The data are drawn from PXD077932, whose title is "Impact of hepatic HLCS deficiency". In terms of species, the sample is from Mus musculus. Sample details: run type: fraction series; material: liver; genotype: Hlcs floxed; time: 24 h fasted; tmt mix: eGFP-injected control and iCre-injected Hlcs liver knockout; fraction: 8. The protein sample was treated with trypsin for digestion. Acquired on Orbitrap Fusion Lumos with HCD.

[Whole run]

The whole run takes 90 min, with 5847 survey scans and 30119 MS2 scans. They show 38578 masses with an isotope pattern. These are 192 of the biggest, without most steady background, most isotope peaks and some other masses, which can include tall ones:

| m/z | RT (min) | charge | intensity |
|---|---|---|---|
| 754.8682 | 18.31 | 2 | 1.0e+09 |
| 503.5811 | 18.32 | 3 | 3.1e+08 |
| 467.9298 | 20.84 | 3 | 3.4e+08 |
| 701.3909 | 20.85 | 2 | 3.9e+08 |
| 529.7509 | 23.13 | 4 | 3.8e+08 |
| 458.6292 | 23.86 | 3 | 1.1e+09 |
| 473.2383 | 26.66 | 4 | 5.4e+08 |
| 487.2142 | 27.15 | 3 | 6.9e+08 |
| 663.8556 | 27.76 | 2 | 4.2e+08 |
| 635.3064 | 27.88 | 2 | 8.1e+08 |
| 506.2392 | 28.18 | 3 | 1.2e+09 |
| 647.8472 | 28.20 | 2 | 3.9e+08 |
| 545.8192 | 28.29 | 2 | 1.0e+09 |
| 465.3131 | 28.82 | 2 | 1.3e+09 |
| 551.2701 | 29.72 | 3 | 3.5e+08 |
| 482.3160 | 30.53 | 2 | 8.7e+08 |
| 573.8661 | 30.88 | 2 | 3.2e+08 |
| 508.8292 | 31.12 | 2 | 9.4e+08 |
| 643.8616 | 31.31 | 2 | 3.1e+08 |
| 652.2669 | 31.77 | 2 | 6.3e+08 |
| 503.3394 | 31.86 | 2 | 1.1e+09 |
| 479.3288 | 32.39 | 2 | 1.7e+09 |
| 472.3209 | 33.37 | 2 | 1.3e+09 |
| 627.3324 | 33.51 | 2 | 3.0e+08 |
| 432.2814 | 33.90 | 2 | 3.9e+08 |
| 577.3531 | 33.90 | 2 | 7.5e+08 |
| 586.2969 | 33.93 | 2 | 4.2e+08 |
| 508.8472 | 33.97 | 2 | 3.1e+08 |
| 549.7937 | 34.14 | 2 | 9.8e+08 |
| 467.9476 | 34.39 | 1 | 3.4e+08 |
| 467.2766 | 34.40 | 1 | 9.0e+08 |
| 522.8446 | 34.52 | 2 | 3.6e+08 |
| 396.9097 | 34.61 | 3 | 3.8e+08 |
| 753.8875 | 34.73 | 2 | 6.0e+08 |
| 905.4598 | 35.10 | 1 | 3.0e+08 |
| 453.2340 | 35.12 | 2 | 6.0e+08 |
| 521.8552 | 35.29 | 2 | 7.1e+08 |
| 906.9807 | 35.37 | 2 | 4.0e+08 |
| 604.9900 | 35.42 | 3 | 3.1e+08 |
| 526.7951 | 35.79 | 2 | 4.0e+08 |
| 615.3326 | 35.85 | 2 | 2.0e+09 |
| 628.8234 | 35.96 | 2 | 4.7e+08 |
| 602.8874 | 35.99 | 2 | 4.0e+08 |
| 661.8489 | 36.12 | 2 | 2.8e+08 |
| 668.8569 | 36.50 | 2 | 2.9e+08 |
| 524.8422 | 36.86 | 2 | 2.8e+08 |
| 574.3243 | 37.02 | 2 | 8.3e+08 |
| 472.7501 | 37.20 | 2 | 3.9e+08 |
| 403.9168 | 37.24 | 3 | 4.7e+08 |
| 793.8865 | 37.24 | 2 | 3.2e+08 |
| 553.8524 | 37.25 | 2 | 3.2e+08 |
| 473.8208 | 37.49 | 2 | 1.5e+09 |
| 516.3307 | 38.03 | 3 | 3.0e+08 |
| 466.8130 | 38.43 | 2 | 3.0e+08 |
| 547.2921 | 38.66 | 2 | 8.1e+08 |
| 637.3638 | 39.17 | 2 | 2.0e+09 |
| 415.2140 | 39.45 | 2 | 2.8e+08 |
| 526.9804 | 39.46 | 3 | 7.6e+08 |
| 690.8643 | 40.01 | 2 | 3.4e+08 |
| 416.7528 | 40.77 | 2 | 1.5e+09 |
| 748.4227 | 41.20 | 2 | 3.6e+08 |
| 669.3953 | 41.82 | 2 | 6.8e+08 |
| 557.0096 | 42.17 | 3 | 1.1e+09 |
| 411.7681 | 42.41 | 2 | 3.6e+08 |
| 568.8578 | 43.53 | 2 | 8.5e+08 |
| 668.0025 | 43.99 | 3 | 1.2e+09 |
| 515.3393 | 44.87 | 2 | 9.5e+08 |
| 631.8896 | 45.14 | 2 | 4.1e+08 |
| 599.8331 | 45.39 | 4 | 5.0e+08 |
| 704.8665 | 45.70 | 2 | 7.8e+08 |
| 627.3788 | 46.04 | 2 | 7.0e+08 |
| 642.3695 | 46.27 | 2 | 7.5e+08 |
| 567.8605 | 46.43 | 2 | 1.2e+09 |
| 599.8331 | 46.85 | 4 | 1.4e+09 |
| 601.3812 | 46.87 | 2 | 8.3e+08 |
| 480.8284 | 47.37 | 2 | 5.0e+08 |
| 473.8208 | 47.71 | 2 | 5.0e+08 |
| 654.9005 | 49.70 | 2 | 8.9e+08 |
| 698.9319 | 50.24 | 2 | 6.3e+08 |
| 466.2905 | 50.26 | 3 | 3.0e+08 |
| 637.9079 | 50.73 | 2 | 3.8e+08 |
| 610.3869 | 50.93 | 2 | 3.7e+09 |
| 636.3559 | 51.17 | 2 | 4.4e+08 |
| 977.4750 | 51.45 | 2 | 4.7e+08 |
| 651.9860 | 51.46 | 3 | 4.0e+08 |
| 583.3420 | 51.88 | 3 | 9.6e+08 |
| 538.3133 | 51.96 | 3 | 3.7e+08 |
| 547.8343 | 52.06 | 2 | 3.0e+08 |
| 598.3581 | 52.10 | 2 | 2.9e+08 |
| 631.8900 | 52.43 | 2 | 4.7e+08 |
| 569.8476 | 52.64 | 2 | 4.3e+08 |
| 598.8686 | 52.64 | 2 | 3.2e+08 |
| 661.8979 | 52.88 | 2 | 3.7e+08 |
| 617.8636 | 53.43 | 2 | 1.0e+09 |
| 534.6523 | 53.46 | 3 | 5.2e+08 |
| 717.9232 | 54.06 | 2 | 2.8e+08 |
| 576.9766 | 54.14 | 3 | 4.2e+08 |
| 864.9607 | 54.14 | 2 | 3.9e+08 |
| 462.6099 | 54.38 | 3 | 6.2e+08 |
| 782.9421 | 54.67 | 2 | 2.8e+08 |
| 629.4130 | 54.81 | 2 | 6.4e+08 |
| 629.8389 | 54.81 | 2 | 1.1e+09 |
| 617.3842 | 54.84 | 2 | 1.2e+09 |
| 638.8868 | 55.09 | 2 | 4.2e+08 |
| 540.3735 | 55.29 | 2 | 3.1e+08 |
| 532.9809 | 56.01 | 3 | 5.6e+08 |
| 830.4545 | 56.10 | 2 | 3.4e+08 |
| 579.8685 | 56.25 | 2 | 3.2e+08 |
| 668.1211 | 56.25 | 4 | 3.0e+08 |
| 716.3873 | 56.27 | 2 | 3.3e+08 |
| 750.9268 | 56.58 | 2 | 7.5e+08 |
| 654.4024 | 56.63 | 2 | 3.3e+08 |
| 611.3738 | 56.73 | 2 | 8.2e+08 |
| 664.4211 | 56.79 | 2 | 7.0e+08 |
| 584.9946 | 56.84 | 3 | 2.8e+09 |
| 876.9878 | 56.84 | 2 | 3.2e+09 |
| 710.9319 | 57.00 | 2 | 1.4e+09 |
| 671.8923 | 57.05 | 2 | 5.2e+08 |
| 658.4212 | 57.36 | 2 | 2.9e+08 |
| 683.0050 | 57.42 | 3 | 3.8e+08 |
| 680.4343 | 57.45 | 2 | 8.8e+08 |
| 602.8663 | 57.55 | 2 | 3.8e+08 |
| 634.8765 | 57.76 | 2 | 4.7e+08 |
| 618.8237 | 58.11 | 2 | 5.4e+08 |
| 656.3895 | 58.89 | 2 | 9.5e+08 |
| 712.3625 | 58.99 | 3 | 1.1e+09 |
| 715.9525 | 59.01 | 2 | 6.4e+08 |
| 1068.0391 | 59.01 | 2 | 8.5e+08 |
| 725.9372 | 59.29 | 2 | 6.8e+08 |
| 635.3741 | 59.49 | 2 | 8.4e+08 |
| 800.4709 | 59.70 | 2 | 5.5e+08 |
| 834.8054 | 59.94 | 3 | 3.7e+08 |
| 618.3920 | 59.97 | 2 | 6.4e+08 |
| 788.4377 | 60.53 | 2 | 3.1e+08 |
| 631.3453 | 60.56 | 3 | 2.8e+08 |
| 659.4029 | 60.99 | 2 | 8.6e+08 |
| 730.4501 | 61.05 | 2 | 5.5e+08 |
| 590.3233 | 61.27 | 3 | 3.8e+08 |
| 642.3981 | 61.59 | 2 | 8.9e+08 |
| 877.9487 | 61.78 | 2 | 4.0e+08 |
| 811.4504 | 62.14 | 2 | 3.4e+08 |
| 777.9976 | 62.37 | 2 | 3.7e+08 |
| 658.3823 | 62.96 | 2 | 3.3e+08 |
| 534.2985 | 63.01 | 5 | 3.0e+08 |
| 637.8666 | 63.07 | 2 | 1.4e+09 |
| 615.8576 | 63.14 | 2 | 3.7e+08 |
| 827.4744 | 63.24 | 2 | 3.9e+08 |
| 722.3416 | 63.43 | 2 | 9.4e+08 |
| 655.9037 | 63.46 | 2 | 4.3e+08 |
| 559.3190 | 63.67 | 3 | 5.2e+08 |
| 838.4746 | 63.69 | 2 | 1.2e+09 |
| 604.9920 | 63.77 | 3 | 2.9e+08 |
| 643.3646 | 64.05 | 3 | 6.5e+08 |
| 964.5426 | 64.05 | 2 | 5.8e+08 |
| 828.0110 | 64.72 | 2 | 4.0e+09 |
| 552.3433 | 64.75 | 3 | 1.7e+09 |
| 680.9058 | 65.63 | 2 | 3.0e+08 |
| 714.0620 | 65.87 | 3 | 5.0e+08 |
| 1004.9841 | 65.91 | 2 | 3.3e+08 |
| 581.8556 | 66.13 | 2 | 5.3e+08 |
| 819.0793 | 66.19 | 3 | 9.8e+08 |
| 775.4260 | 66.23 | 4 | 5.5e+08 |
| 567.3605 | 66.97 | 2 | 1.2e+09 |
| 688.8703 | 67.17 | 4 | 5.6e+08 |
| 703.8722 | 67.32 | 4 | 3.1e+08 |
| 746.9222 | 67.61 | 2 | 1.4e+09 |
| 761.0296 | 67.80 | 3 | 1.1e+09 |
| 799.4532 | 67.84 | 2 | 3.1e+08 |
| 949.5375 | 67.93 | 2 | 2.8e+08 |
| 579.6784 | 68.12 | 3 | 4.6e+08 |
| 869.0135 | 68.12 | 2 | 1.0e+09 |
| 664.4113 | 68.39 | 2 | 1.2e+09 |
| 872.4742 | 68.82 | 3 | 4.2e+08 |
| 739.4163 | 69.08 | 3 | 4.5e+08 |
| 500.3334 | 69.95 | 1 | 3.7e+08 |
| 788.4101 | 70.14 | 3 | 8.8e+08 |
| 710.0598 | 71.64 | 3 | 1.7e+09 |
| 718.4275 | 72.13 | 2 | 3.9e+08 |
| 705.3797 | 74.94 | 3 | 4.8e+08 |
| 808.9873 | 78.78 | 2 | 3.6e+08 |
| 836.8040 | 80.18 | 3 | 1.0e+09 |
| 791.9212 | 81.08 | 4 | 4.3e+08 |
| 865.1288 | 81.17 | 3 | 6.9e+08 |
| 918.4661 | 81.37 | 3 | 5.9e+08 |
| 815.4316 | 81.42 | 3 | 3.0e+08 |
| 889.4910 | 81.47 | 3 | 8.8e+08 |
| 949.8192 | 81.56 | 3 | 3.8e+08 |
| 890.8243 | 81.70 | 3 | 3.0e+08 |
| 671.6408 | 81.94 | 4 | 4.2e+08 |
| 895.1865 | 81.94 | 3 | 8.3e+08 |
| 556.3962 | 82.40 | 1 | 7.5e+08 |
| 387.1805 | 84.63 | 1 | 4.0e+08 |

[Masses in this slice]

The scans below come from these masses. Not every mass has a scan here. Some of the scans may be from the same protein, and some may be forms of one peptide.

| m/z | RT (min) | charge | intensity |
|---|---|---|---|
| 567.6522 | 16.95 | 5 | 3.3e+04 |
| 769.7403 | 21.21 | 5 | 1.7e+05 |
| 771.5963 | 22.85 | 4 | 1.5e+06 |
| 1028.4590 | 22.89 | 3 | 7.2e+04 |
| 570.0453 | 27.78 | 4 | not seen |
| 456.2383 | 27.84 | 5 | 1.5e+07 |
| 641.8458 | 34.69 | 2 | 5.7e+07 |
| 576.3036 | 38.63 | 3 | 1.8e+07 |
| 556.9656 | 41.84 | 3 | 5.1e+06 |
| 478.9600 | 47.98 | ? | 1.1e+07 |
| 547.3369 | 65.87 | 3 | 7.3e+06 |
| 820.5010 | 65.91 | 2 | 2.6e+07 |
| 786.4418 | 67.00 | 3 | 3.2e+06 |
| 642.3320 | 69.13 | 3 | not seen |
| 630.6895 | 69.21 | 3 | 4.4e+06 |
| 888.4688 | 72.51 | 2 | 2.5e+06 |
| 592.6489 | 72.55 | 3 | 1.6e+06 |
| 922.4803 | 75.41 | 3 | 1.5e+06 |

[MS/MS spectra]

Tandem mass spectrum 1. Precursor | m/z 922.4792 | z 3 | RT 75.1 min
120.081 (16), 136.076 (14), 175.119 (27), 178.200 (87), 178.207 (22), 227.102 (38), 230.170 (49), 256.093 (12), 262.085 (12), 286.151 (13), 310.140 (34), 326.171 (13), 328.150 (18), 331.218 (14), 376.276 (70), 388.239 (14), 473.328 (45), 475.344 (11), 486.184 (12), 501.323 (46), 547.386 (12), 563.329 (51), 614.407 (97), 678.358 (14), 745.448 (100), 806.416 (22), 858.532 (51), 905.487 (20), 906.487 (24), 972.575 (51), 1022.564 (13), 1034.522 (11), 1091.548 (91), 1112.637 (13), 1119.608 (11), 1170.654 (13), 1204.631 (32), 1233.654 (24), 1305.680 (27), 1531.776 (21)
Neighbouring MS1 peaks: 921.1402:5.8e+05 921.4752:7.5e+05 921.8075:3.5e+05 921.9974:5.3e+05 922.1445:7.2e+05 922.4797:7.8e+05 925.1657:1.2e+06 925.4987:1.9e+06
Hits:
#1 (tmt)-TGILMLNM(ox)GGPETLGEVQDFLQR via the M+1 peak [confident]
From: Ferrochelatase, mitochondrial (Fech, P22315)
Explained peaks:
120.081 16 immonium F
136.076 14 unknown
175.119 27 y1
178.200 87 unknown
178.207 22 unknown
227.102 38 internal PE
230.170 49 intact tag
256.093 12 unknown
262.085 12 internal NM(ox)
286.151 13 y2-NH3
310.140 34 internal PET-H2O
326.171 13 unknown
328.150 18 internal PET
331.218 14 b1
376.276 70 unknown
388.239 14 b2
473.328 45 a3
475.344 11 unknown
486.184 12 unknown
501.323 46 b3
547.386 12 unknown
563.329 51 y4
614.407 97 b4
678.358 14 y5
745.448 100 b5
806.416 22 y6
858.532 51 b6
905.487 20 y7
906.487 24 y7 isotope
972.575 51 b7
1022.564 13 unknown
1034.522 11 y8
1091.548 91 y9
1112.637 13 b9-CH4SO
1119.608 11 b8
1170.654 13 unknown
1204.631 32 y10
1233.654 24 b10
1305.680 27 y11
1531.776 21 y13

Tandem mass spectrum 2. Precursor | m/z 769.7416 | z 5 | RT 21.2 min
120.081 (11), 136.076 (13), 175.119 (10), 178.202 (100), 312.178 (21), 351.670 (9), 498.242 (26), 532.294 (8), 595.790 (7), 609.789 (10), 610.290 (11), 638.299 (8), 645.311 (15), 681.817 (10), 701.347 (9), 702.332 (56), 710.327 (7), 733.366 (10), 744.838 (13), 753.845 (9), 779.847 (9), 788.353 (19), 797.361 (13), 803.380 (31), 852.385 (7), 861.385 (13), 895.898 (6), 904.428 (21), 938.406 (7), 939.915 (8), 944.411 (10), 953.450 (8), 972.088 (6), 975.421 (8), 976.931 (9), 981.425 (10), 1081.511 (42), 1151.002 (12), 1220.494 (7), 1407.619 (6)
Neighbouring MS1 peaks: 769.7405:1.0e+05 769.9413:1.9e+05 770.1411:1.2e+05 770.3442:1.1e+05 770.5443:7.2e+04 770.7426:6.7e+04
Hits:
#1 (tmt)-SSQSNYGQHGSGSSQSSGYGQHGSSSGQTTGFGQ(deam)HR [probable]
From: Filaggrin-2 (FLG2, Q5D862, Homo sapiens), a common contaminant
Explained peaks:
120.081 11 immonium F
136.076 13 immonium Y
175.119 10 y1
178.202 100 unknown
312.178 21 y2
351.670 9 y6++
498.242 26 y4
532.294 8 b3
595.790 7 unknown
609.789 10 b9++
610.290 11 b9++ isotope
638.299 8 b10++
645.311 15 y5
681.817 10 b11++
701.347 9 unknown
702.332 56 y6
710.327 7 b12++
733.366 10 b5
744.838 13 b13-H2O++
753.845 9 b13++
779.847 9 unknown
788.353 19 b14-H2O++
797.361 13 b14++
803.380 31 y7
852.385 7 b15-H2O++
861.385 13 b15++
895.898 6 b16-H2O++
904.428 21 y8
938.406 7 b27+++
939.915 8 b17-NH3++
944.411 10 unknown
953.450 8 b7
972.088 6 unknown
975.421 8 y19++
976.931 9 b18++
981.425 10 unknown
1081.511 42 b8
1151.002 12 b21++
1220.494 7 unknown
1407.619 6 y14

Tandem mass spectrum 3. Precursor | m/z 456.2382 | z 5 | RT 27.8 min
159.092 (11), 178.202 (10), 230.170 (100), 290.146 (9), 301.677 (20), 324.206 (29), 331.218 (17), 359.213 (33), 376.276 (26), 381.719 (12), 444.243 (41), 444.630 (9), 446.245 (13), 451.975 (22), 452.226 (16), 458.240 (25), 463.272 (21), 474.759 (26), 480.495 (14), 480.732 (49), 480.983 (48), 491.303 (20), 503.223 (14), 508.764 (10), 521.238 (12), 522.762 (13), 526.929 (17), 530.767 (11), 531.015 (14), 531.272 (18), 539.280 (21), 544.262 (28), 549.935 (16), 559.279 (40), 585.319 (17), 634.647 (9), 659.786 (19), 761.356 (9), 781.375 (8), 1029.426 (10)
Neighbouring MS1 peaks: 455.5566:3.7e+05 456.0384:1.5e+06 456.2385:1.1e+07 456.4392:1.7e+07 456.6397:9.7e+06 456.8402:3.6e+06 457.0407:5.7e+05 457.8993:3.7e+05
Hits:
#1 (tmt)-ESRPSEEREWDRDK(tmt) [confident]
From: Eukaryotic translation initiation factor 3 subunit A (Eif3a, P23116)
Explained peaks:
159.092 11 immonium W
178.202 10 unknown
230.170 100 intact tag
290.146 9 unknown
301.677 20 b3++
324.206 29 y3++
331.218 17 a1
359.213 33 b1
376.276 26 y1
381.719 12 y4++
444.243 41 unknown
444.630 9 unknown
446.245 13 b2
451.975 22 unknown
452.226 16 unknown
458.240 25 b6++
463.272 21 unknown
474.759 26 y5++
480.495 14 unknown
480.732 49 unknown
480.983 48 unknown
491.303 20 y2
503.223 14 unknown
508.764 10 unknown
521.238 12 unknown
522.762 13 b7++
526.929 17 y10+++
530.767 11 y6-NH3++
531.015 14 unknown
531.272 18 unknown
539.280 21 y6++
544.262 28 b11+++
549.935 16 unknown
559.279 40 y11+++
585.319 17 b3-NH3
634.647 9 unknown
659.786 19 unknown
761.356 9 unknown
781.375 8 y10-NH3++
1029.426 10 unknown

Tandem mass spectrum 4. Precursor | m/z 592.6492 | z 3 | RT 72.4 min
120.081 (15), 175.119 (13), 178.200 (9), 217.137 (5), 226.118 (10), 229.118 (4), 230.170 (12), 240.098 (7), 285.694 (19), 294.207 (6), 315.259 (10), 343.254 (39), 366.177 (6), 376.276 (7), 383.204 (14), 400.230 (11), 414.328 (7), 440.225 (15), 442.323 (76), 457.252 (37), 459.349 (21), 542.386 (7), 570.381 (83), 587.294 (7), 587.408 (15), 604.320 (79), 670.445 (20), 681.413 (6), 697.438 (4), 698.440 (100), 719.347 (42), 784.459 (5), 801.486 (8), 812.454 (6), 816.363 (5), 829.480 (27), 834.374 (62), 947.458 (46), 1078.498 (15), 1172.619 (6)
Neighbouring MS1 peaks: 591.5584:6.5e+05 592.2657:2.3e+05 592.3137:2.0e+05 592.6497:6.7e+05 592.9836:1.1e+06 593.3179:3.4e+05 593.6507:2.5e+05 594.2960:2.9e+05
Hits:
#1 (tmt)-LVQQMLDDFGPQR [confident]
From: Uroporphyrinogen decarboxylase (Urod, P70697)
Explained peaks:
120.081 15 immonium F
175.119 13 y1
178.200 9 unknown
217.137 5 unknown
226.118 10 internal PQ
229.118 4 internal LD
230.170 12 intact tag
240.098 7 unknown
285.694 19 unknown
294.207 6 unknown
315.259 10 a1
343.254 39 b1
366.177 6 unknown
376.276 7 unknown
383.204 14 y3-NH3
400.230 11 y3
414.328 7 a2
440.225 15 y4-NH3
442.323 76 b2
457.252 37 y4
459.349 21 unknown
542.386 7 a3
570.381 83 b3
587.294 7 y5-NH3
587.408 15 unknown
604.320 79 y5
670.445 20 a4
681.413 6 b4-NH3
697.438 4 unknown
698.440 100 b4
719.347 42 y6
784.459 5 unknown
801.486 8 a5
812.454 6 b5-NH3
816.363 5 y7-H2O
829.480 27 b5
834.374 62 y7
947.458 46 y8
1078.498 15 y9
1172.619 6 b8

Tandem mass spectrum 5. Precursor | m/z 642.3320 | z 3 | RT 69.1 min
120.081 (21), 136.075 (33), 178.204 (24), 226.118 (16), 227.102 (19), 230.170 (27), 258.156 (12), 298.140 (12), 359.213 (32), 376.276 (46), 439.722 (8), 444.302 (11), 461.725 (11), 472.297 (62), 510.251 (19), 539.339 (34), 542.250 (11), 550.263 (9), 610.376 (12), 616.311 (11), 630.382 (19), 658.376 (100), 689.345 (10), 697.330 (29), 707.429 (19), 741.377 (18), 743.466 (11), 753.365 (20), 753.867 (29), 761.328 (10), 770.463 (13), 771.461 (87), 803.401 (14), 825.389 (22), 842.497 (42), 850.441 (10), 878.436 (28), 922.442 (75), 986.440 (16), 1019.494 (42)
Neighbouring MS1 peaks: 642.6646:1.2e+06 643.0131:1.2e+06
Hits:
#1 (tmt)-EIWLAPPQFYEM(ox)R [confident]
From: Acyl-coenzyme A diphosphatase NUDT19 (Nudt19, P11930)
Explained peaks:
120.081 21 immonium F
136.075 33 immonium Y
178.204 24 unknown
226.118 16 internal PQ
227.102 19 unknown
230.170 27 intact tag
258.156 12 y2-CH4SO
298.140 12 unknown
359.213 32 b1
376.276 46 unknown
439.722 8 unknown
444.302 11 a2
461.725 11 unknown
472.297 62 b2
510.251 19 y8-CH4SO++
539.339 34 unknown
542.250 11 y8++
550.263 9 y4-CH4SO
610.376 12 unknown
616.311 11 unknown
630.382 19 a3
658.376 100 b3
689.345 10 unknown
697.330 29 y5-CH4SO
707.429 19 unknown
741.377 18 unknown
743.466 11 a4
753.365 20 unknown
753.867 29 unknown
761.328 10 y5
770.463 13 unknown
771.461 87 b4
803.401 14 unknown
825.389 22 y6-CH4SO
842.497 42 b5
850.441 10 unknown
878.436 28 unknown
922.442 75 y7-CH4SO
986.440 16 y7
1019.494 42 y8-CH4SO

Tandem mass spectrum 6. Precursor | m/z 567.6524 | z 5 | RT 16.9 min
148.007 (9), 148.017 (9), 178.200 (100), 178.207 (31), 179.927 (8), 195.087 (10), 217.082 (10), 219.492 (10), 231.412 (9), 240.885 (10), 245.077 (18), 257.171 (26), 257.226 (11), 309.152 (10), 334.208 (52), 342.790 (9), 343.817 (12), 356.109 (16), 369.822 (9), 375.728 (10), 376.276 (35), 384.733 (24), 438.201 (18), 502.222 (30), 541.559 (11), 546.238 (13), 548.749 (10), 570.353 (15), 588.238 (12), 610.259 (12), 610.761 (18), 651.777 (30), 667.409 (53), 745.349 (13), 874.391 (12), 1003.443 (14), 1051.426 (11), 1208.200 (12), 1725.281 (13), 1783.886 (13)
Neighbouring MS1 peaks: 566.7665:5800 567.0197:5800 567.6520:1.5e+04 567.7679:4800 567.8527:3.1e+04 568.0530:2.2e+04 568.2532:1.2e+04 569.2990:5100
Hits:
#1 GHRHQEEESETEEDEEDTPGHK(tmt) [probable]
From: Filaggrin-2 (FLG2, Q5D862, Homo sapiens), a common contaminant
Explained peaks:
148.007 9 unknown
148.017 9 unknown
178.200 100 unknown
178.207 31 unknown
179.927 8 unknown
195.087 10 b2
217.082 10 internal ES
219.492 10 unknown
231.412 9 unknown
240.885 10 unknown
245.077 18 internal ED
257.171 26 y2++
257.226 11 unknown
309.152 10 unknown
334.208 52 y4++
342.790 9 unknown
343.817 12 unknown
356.109 16 unknown
369.822 9 unknown
375.728 10 y5-H2O++
376.276 35 y1
384.733 24 y5++
438.201 18 unknown
502.222 30 b8++
541.559 11 unknown
546.238 13 unknown
548.749 10 unknown
570.353 15 y3
588.238 12 unknown
610.259 12 b10++
610.761 18 b10++ isotope
651.777 30 b11-H2O++
667.409 53 y4
745.349 13 b6
874.391 12 b7
1003.443 14 b8
1051.426 11 unknown
1208.200 12 unknown
1725.281 13 unknown
1783.886 13 unknown

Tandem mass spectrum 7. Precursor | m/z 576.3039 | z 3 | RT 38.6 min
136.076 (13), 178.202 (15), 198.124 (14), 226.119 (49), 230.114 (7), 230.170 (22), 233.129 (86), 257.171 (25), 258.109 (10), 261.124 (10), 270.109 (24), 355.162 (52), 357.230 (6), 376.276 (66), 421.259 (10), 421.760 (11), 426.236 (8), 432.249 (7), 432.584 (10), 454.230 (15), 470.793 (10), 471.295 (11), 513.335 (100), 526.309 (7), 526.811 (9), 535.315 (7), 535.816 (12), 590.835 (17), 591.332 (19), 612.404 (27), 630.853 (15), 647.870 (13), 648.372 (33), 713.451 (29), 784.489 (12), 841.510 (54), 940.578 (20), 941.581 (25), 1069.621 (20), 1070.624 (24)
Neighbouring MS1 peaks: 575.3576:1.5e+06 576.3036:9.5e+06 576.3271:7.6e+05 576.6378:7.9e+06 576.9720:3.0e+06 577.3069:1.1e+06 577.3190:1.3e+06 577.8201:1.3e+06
Hits:
#1 GDPYPQEVGATVHK(tmt) [confident]
From: Ferrochelatase, mitochondrial (Fech, P22315)
Explained peaks:
136.076 13 immonium Y
178.202 15 unknown
198.124 14 internal PQ-CO
226.119 49 internal PQ
230.114 7 internal GAT
230.170 22 intact tag
233.129 86 internal PY-CO
257.171 25 y2++
258.109 10 internal QE
261.124 10 internal PY
270.109 24 b3
355.162 52 internal PQE
357.230 6 y4++
376.276 66 y1
421.259 10 y6++
421.760 11 unknown
426.236 8 unknown
432.249 7 unknown
432.584 10 unknown
454.230 15 internal PQEV
470.793 10 y7++
471.295 11 y7++ isotope
513.335 100 y2
526.309 7 y8-H2O++
526.811 9 unknown
535.315 7 y8++
535.816 12 unknown
590.835 17 y9-NH3++
591.332 19 y9-NH3++ isotope
612.404 27 y3
630.853 15 unknown
647.870 13 y10++
648.372 33 unknown
713.451 29 y4
784.489 12 y5
841.510 54 y6
940.578 20 y7
941.581 25 unknown
1069.621 20 y8
1070.624 24 y8 isotope

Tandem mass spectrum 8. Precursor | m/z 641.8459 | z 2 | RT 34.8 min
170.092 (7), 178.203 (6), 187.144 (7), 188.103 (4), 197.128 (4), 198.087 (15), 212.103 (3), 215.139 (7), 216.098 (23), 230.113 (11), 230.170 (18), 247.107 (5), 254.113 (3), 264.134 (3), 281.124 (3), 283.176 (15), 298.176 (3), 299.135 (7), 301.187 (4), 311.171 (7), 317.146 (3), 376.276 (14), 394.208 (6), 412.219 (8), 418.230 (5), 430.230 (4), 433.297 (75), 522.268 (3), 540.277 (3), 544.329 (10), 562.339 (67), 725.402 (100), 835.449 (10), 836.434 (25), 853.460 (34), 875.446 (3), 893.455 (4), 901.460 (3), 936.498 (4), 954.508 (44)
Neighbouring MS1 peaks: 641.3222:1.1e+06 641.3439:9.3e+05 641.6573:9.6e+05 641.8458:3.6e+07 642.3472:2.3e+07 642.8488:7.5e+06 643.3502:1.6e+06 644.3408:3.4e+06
Hits:
#1 GGTLTQYEGK(tmt) [confident]
From: UTP--glucose-1-phosphate uridylyltransferase (Ugp2, Q91ZJ5)
Explained peaks:
170.092 7 unknown
178.203 6 unknown
187.144 7 internal TL-CO
188.103 4 a3
197.128 4 internal TL-H2O
198.087 15 b3-H2O
212.103 3 internal TQ-H2O
215.139 7 internal TL
216.098 23 b3
230.113 11 internal TQ
230.170 18 intact tag
247.107 5 unknown
254.113 3 unknown
264.134 3 unknown
281.124 3 unknown
283.176 15 unknown
298.176 3 unknown
299.135 7 unknown
301.187 4 unknown
311.171 7 b4-H2O
317.146 3 unknown
376.276 14 y1
394.208 6 unknown
412.219 8 b5-H2O
418.230 5 y5-H2O++
430.230 4 b5
433.297 75 y2
522.268 3 unknown
540.277 3 b6-H2O
544.329 10 y3-H2O
562.339 67 y3
725.402 100 y4
835.449 10 y5-H2O
836.434 25 y5-NH3
853.460 34 y5
875.446 3 unknown
893.455 4 unknown
901.460 3 unknown
936.498 4 y6-H2O
954.508 44 y6

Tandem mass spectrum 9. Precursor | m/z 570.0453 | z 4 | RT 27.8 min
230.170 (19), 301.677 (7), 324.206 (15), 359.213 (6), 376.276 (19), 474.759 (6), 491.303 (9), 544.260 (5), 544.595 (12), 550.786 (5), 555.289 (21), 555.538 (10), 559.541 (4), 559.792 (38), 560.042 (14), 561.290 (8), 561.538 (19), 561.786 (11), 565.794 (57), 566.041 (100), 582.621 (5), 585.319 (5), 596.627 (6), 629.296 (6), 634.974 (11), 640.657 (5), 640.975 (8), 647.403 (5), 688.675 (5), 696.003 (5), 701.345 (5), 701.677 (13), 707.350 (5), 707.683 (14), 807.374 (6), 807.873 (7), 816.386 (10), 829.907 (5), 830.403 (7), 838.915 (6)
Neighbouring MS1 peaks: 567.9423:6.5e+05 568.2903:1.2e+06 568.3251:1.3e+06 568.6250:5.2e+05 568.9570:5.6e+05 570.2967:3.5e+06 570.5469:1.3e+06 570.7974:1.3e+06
The same neutral mass as scan 3, at another charge and at about the same time. Recurring here: that scan's b1, b3++, b11+++, y1, y2, y3++ and y5++.
Hits:
#1 (tmt)-ESRPSEEREWDRDK(tmt) [probable]
From: Eukaryotic translation initiation factor 3 subunit A (Eif3a, P23116)
Explained peaks:
230.170 19 intact tag
301.677 7 b3++
324.206 15 y3++
359.213 6 b1
376.276 19 y1
474.759 6 y5++
491.303 9 y2
544.260 5 b11+++
544.595 12 unknown
550.786 5 unknown
555.289 21 unknown
555.538 10 unknown
559.541 4 unknown
559.792 38 unknown
560.042 14 unknown
561.290 8 unknown
561.538 19 unknown
561.786 11 unknown
565.794 57 parent-NH3++++
566.041 100 parent-NH3++++ isotope
582.621 5 unknown
585.319 5 b3-NH3
596.627 6 unknown
629.296 6 unknown
634.974 11 unknown
640.657 5 unknown
640.975 8 unknown
647.403 5 y3
688.675 5 unknown
696.003 5 unknown
701.345 5 unknown
701.677 13 unknown
707.350 5 unknown
707.683 14 unknown
807.374 6 b11-NH3++
807.873 7 b11-NH3++ isotope
816.386 10 unknown
829.907 5 y11-NH3++
830.403 7 y11-NH3++ isotope
838.915 6 unknown

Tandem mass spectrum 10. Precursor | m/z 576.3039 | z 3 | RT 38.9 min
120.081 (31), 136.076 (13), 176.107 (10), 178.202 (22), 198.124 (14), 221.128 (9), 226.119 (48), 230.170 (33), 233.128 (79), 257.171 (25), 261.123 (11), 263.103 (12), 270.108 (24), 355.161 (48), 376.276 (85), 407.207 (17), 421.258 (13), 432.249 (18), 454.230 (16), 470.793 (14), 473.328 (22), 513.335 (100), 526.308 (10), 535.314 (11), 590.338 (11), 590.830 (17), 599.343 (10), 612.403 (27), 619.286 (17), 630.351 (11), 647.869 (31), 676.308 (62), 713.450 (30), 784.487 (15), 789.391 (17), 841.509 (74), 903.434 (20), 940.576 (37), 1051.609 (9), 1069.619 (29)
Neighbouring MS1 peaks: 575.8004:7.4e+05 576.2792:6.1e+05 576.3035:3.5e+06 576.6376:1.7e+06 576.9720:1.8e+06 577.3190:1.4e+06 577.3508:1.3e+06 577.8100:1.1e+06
The same precursor as scan 7 and at about the same time. Shared peaks include that scan's y5, y6, y6++, y7, y7++, y8, y8++ and y10++.
Hits:
#1 GDPYPQEVGATVHK(tmt) [confident]
From: Ferrochelatase, mitochondrial (Fech, P22315)
Explained peaks:
120.081 31 unknown
136.076 13 immonium Y
176.107 10 unknown
178.202 22 unknown
198.124 14 internal PQ-CO
221.128 9 unknown
226.119 48 internal PQ
230.170 33 intact tag
233.128 79 internal PY-CO
257.171 25 y2++
261.123 11 internal PY
263.103 12 unknown
270.108 24 b3
355.161 48 internal PQE
376.276 85 y1
407.207 17 unknown
421.258 13 y6++
432.249 18 unknown
454.230 16 internal PQEV
470.793 14 y7++
473.328 22 unknown
513.335 100 y2
526.308 10 y8-H2O++
535.314 11 y8++
590.338 11 y9-H2O++
590.830 17 y9-NH3++
599.343 10 y9++
612.403 27 y3
619.286 17 unknown
630.351 11 unknown
647.869 31 y10++
676.308 62 unknown
713.450 30 y4
784.487 15 y5
789.391 17 unknown
841.509 74 y6
903.434 20 unknown
940.576 37 y7
1051.609 9 y8-H2O
1069.619 29 y8

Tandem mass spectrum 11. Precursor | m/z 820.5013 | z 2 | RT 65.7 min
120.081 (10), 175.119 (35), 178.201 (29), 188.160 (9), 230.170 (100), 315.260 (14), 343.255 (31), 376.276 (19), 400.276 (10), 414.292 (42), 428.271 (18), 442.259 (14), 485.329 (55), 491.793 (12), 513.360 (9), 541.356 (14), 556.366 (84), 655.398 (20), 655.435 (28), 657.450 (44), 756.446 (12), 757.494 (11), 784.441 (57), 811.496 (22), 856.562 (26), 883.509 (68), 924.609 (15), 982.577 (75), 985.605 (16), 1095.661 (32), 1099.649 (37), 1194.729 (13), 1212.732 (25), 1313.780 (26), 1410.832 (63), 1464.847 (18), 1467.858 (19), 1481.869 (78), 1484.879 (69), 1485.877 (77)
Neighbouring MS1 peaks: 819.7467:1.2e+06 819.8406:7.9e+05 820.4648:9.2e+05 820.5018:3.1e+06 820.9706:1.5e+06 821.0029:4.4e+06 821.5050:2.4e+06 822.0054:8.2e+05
Hits:
#1 (tmt)-PTLNEVVIVSAIR [confident]
From: Acetyl-CoA acetyltransferase, mitochondrial (Acat1, Q8QZT1)
Explained peaks:
120.081 10 unknown
175.119 35 y1
178.201 29 unknown
188.160 9 unknown
230.170 100 intact tag
315.260 14 unknown
343.255 31 unknown
376.276 19 unknown
400.276 10 a2
414.292 42 unknown
428.271 18 b2
442.259 14 unknown
485.329 55 unknown
491.793 12 unknown
513.360 9 a3
541.356 14 b3
556.366 84 unknown
655.398 20 b4
655.435 28 unknown
657.450 44 unknown
756.446 12 a5
757.494 11 y7
784.441 57 b5
811.496 22 parent-H2O++
856.562 26 y8
883.509 68 b6
924.609 15 unknown
982.577 75 b7
985.605 16 y9
1095.661 32 b8
1099.649 37 y10
1194.729 13 b9
1212.732 25 y11
1313.780 26 y12
1410.832 63 unknown
1464.847 18 unknown
1467.858 19 unknown
1481.869 78 unknown
1484.879 69 unknown
1485.877 77 unknown

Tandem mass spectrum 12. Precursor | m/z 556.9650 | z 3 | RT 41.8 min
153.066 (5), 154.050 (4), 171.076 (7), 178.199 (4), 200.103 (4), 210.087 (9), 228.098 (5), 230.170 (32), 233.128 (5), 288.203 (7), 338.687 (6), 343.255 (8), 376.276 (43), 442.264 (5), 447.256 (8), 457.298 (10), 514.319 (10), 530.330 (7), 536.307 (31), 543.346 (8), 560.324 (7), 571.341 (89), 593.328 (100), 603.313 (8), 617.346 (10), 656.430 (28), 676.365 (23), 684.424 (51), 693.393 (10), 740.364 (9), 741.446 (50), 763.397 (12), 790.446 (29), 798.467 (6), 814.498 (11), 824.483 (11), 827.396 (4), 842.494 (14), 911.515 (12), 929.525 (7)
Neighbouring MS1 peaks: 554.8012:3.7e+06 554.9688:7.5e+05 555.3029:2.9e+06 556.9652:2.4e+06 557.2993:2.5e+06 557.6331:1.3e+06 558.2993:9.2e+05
Hits:
#1 (tmt)-LNGGLGTSM(ox)GC(cam)K(tmt) [confident]
From: UTP--glucose-1-phosphate uridylyltransferase (Ugp2, Q91ZJ5)
Explained peaks:
153.066 5 unknown
154.050 4 unknown
171.076 7 unknown
178.199 4 unknown
200.103 4 unknown
210.087 9 unknown
228.098 5 unknown
230.170 32 intact tag
233.128 5 unknown
288.203 7 unknown
338.687 6 unknown
343.255 8 b1
376.276 43 y1
442.264 5 unknown
447.256 8 unknown
457.298 10 b2
514.319 10 b3
530.330 7 unknown
536.307 31 y2
543.346 8 a4
560.324 7 unknown
571.341 89 b4
593.328 100 y3
603.313 8 unknown
617.346 10 unknown
656.430 28 a5
676.365 23 y4-CH4SO
684.424 51 b5
693.393 10 unknown
740.364 9 y4
741.446 50 b6
763.397 12 y5-CH4SO
790.446 29 unknown
798.467 6 unknown
814.498 11 a7
824.483 11 b7-H2O
827.396 4 y5
842.494 14 b7
911.515 12 b8-H2O
929.525 7 b8

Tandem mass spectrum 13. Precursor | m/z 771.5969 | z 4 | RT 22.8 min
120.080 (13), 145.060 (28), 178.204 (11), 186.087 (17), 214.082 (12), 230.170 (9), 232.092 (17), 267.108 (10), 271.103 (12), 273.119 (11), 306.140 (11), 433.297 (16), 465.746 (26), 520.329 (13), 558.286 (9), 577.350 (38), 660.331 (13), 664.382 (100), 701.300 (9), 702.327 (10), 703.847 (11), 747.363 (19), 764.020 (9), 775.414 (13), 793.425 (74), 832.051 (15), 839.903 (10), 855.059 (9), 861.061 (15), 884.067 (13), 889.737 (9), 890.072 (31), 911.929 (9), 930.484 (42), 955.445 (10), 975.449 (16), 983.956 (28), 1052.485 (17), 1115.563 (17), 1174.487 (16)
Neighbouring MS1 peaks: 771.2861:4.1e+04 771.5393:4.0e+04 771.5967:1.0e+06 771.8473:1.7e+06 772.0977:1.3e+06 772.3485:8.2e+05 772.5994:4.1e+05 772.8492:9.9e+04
Hits:
#1 SGSGQSSGFGQHGSGSGQSSGFGQHESGSGK(tmt) [confident]
From: Filaggrin-2 (FLG2, Q5D862, Homo sapiens), a common contaminant
Explained peaks:
120.080 13 immonium F
145.060 28 b2
178.204 11 unknown
186.087 17 internal GQ
214.082 12 b3-H2O
230.170 9 intact tag
232.092 17 b3
267.108 10 internal HE
271.103 12 b4-H2O
273.119 11 internal SGQ
306.140 11 unknown
433.297 16 y2
465.746 26 y7++
520.329 13 y3
558.286 9 y9++
577.350 38 y4
660.331 13 y11++
664.382 100 y5
701.300 9 unknown
702.327 10 unknown
703.847 11 y12++
747.363 19 y13++
764.020 9 unknown
775.414 13 y6-H2O
793.425 74 y6
832.051 15 unknown
839.903 10 y15++
855.059 9 unknown
861.061 15 unknown
884.067 13 unknown
889.737 9 y26+++
890.072 31 unknown
911.929 9 y17++
930.484 42 y7
955.445 10 y18++
975.449 16 y19-NH3++
983.956 28 y19++
1052.485 17 y20++
1115.563 17 y9
1174.487 16 b13

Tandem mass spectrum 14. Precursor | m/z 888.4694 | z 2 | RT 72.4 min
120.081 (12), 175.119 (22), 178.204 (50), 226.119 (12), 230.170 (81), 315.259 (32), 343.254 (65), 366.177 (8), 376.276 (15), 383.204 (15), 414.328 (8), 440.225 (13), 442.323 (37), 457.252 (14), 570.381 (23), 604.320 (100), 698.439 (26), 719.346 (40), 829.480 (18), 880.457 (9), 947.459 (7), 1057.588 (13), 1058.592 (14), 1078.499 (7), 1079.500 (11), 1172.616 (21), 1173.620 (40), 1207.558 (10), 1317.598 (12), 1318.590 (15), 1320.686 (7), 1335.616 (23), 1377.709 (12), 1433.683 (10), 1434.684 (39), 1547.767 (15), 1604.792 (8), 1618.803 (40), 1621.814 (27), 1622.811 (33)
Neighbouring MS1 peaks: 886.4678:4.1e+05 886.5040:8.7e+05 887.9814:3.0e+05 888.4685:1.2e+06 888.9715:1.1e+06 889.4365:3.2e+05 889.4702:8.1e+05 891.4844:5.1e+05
Same neutral mass as scan 4, in a different charge state and at about the same time. Recurring here: that scan's b5, b8, y1, y4, y5, y6, y8 and y9.
Hits:
#1 (tmt)-LVQQMLDDFGPQR [confident]
From: Uroporphyrinogen decarboxylase (Urod, P70697)
Explained peaks:
120.081 12 immonium F
175.119 22 y1
178.204 50 unknown
226.119 12 internal PQ
230.170 81 intact tag
315.259 32 a1
343.254 65 b1
366.177 8 unknown
376.276 15 unknown
383.204 15 y3-NH3
414.328 8 a2
440.225 13 y4-NH3
442.323 37 b2
457.252 14 y4
570.381 23 b3
604.320 100 y5
698.439 26 b4
719.346 40 y6
829.480 18 b5
880.457 9 unknown
947.459 7 y8
1057.588 13 b7
1058.592 14 b7 isotope
1078.499 7 y9
1079.500 11 unknown
1172.616 21 b8
1173.620 40 unknown
1207.558 10 unknown
1317.598 12 y11-NH3
1318.590 15 y11-NH3 isotope
1320.686 7 unknown
1335.616 23 unknown
1377.709 12 unknown
1433.683 10 y12
1434.684 39 unknown
1547.767 15 unknown
1604.792 8 unknown
1618.803 40 unknown
1621.814 27 unknown
1622.811 33 unknown

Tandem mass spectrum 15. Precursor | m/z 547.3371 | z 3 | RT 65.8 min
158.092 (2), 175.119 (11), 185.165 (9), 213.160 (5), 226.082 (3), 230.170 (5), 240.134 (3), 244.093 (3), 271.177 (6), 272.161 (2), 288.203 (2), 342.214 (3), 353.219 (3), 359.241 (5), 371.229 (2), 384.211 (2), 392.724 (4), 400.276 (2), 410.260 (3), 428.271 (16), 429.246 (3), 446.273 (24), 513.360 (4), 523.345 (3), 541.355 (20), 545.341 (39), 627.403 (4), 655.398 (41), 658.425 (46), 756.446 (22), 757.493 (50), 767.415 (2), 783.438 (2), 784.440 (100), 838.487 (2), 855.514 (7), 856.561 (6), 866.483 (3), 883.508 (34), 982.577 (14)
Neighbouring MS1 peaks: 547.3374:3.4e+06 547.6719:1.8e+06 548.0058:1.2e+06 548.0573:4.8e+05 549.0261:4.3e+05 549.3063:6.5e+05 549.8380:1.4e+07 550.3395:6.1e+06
The same neutral mass as scan 11, in a different charge state and at about the same time. Shared peaks include that scan's b3, b4, b5, b6, b7, y1, y7 and y8.
Hits:
#1 (tmt)-PTLNEVVIVSAIR [confident]
From: Acetyl-CoA acetyltransferase, mitochondrial (Acat1, Q8QZT1)
Explained peaks:
158.092 2 y1-NH3
175.119 11 y1
185.165 9 internal VI-CO
213.160 5 internal VI
226.082 3 internal NE-H2O
230.170 5 intact tag
240.134 3 unknown
244.093 3 internal NE
271.177 6 y2-NH3
272.161 2 internal SAI
288.203 2 y2
342.214 3 y3-NH3
353.219 3 unknown
359.241 5 y3
371.229 2 internal IVSA
384.211 2 unknown
392.724 4 unknown
400.276 2 a2
410.260 3 b2-H2O
428.271 16 b2
429.246 3 y4-NH3
446.273 24 y4
513.360 4 a3
523.345 3 b3-H2O
541.355 20 b3
545.341 39 y5
627.403 4 a4
655.398 41 b4
658.425 46 y6
756.446 22 a5
757.493 50 y7
767.415 2 b5-NH3
783.438 2 unknown
784.440 100 b5
838.487 2 unknown
855.514 7 a6
856.561 6 y8
866.483 3 b6-NH3
883.508 34 b6
982.577 14 b7

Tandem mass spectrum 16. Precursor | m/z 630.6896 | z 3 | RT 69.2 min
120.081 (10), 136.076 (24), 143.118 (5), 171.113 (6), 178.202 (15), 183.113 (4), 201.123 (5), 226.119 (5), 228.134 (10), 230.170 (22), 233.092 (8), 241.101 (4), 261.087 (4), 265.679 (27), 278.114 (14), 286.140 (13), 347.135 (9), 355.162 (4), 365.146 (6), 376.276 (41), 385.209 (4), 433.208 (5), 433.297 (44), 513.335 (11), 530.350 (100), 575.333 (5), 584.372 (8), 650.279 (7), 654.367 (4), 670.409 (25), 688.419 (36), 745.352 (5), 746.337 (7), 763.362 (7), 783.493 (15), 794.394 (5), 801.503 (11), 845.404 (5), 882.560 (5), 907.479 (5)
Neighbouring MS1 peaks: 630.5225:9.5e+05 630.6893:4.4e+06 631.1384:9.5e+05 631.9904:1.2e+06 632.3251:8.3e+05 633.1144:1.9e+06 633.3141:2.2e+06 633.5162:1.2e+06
Hits:
#1 YNSLGDLVQVLGTPGK(tmt) [confident]
From: NHL repeat-containing protein 3 (Nhlrc3, Q8CCH2)
Explained peaks:
120.081 10 unknown
136.076 24 immonium Y
143.118 5 internal LG-CO
171.113 6 internal LG
178.202 15 unknown
183.113 4 internal SL-H2O
201.123 5 internal SL
226.119 5 unknown
228.134 10 internal VQ
230.170 22 intact tag
233.092 8 unknown
241.101 4 unknown
261.087 4 b2-NH3
265.679 27 y3++
278.114 14 b2
286.140 13 internal LGD
347.135 9 b3-H2O
355.162 4 unknown
365.146 6 b3
376.276 41 y1
385.209 4 internal GDLV
433.208 5 unknown
433.297 44 y2
513.335 11 unknown
530.350 100 y3
575.333 5 unknown
584.372 8 unknown
650.279 7 b6
654.367 4 unknown
670.409 25 y5-H2O
688.419 36 y5
745.352 5 b7-H2O
746.337 7 b7-NH3
763.362 7 b7
783.493 15 y6-H2O
794.394 5 unknown
801.503 11 y6
845.404 5 b8-NH3
882.560 5 y7-H2O
907.479 5 unknown

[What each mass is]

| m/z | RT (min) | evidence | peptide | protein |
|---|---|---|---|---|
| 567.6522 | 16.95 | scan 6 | GHRHQEEESETEEDEEDTPGHK(tmt) | FLG2 of Homo sapiens, a contaminant |
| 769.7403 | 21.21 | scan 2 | (tmt)-SSQSNYGQHGSGSSQSSGYGQHGSSSGQTTGFGQ(deam)HR | FLG2 of Homo sapiens, a contaminant |
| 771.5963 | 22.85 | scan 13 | SGSGQSSGFGQHGSGSGQSSGFGQHESGSGK(tmt) | FLG2 of Homo sapiens, a contaminant |
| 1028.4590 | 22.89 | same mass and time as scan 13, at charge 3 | SGSGQSSGFGQHGSGSGQSSGFGQHESGSGK(tmt) | FLG2 of Homo sapiens, a contaminant |
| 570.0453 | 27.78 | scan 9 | (tmt)-ESRPSEEREWDRDK(tmt) | Eif3a |
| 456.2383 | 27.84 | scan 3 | (tmt)-ESRPSEEREWDRDK(tmt) | Eif3a |
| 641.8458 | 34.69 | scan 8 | GGTLTQYEGK(tmt) | Ugp2 |
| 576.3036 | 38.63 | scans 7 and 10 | GDPYPQEVGATVHK(tmt) | Fech |
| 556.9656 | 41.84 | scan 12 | (tmt)-LNGGLGTSM(ox)GC(cam)K(tmt) | Ugp2 |
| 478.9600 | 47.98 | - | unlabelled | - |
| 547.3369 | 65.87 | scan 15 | (tmt)-PTLNEVVIVSAIR | Acat1 |
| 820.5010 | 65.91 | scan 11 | (tmt)-PTLNEVVIVSAIR | Acat1 |
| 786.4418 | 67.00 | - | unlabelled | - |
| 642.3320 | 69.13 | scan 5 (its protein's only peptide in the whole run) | (tmt)-EIWLAPPQFYEM(ox)R | Nudt19 (rests on one peptide) |
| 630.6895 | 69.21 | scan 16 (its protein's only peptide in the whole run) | YNSLGDLVQVLGTPGK(tmt) | Nhlrc3 (rests on one peptide) |
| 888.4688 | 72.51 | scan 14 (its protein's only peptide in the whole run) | (tmt)-LVQQMLDDFGPQR | Urod (rests on one peptide) |
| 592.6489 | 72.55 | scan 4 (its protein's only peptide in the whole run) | (tmt)-LVQQMLDDFGPQR | Urod (rests on one peptide) |
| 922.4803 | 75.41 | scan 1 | (tmt)-TGILMLNM(ox)GGPETLGEVQDFLQR via the M+1 peak | Fech |

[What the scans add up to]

- Scans 1, 7 and 10: 2 peptides of Ferrochelatase, mitochondrial (Fech, P22315). These scans cover residues 68-90 and 272-285 of its 422 residues.
- Scans 2, 6 and 13: 3 peptides of Filaggrin-2 (FLG2, Q5D862, Homo sapiens), a common contaminant. These scans cover residues 105-126, 953-983 and 994-1029 of its 2391 residues.
- Scans 8 and 12: 2 peptides of UTP--glucose-1-phosphate uridylyltransferase (Ugp2, Q91ZJ5). These scans cover residues 113-124 and 292-301 of its 508 residues.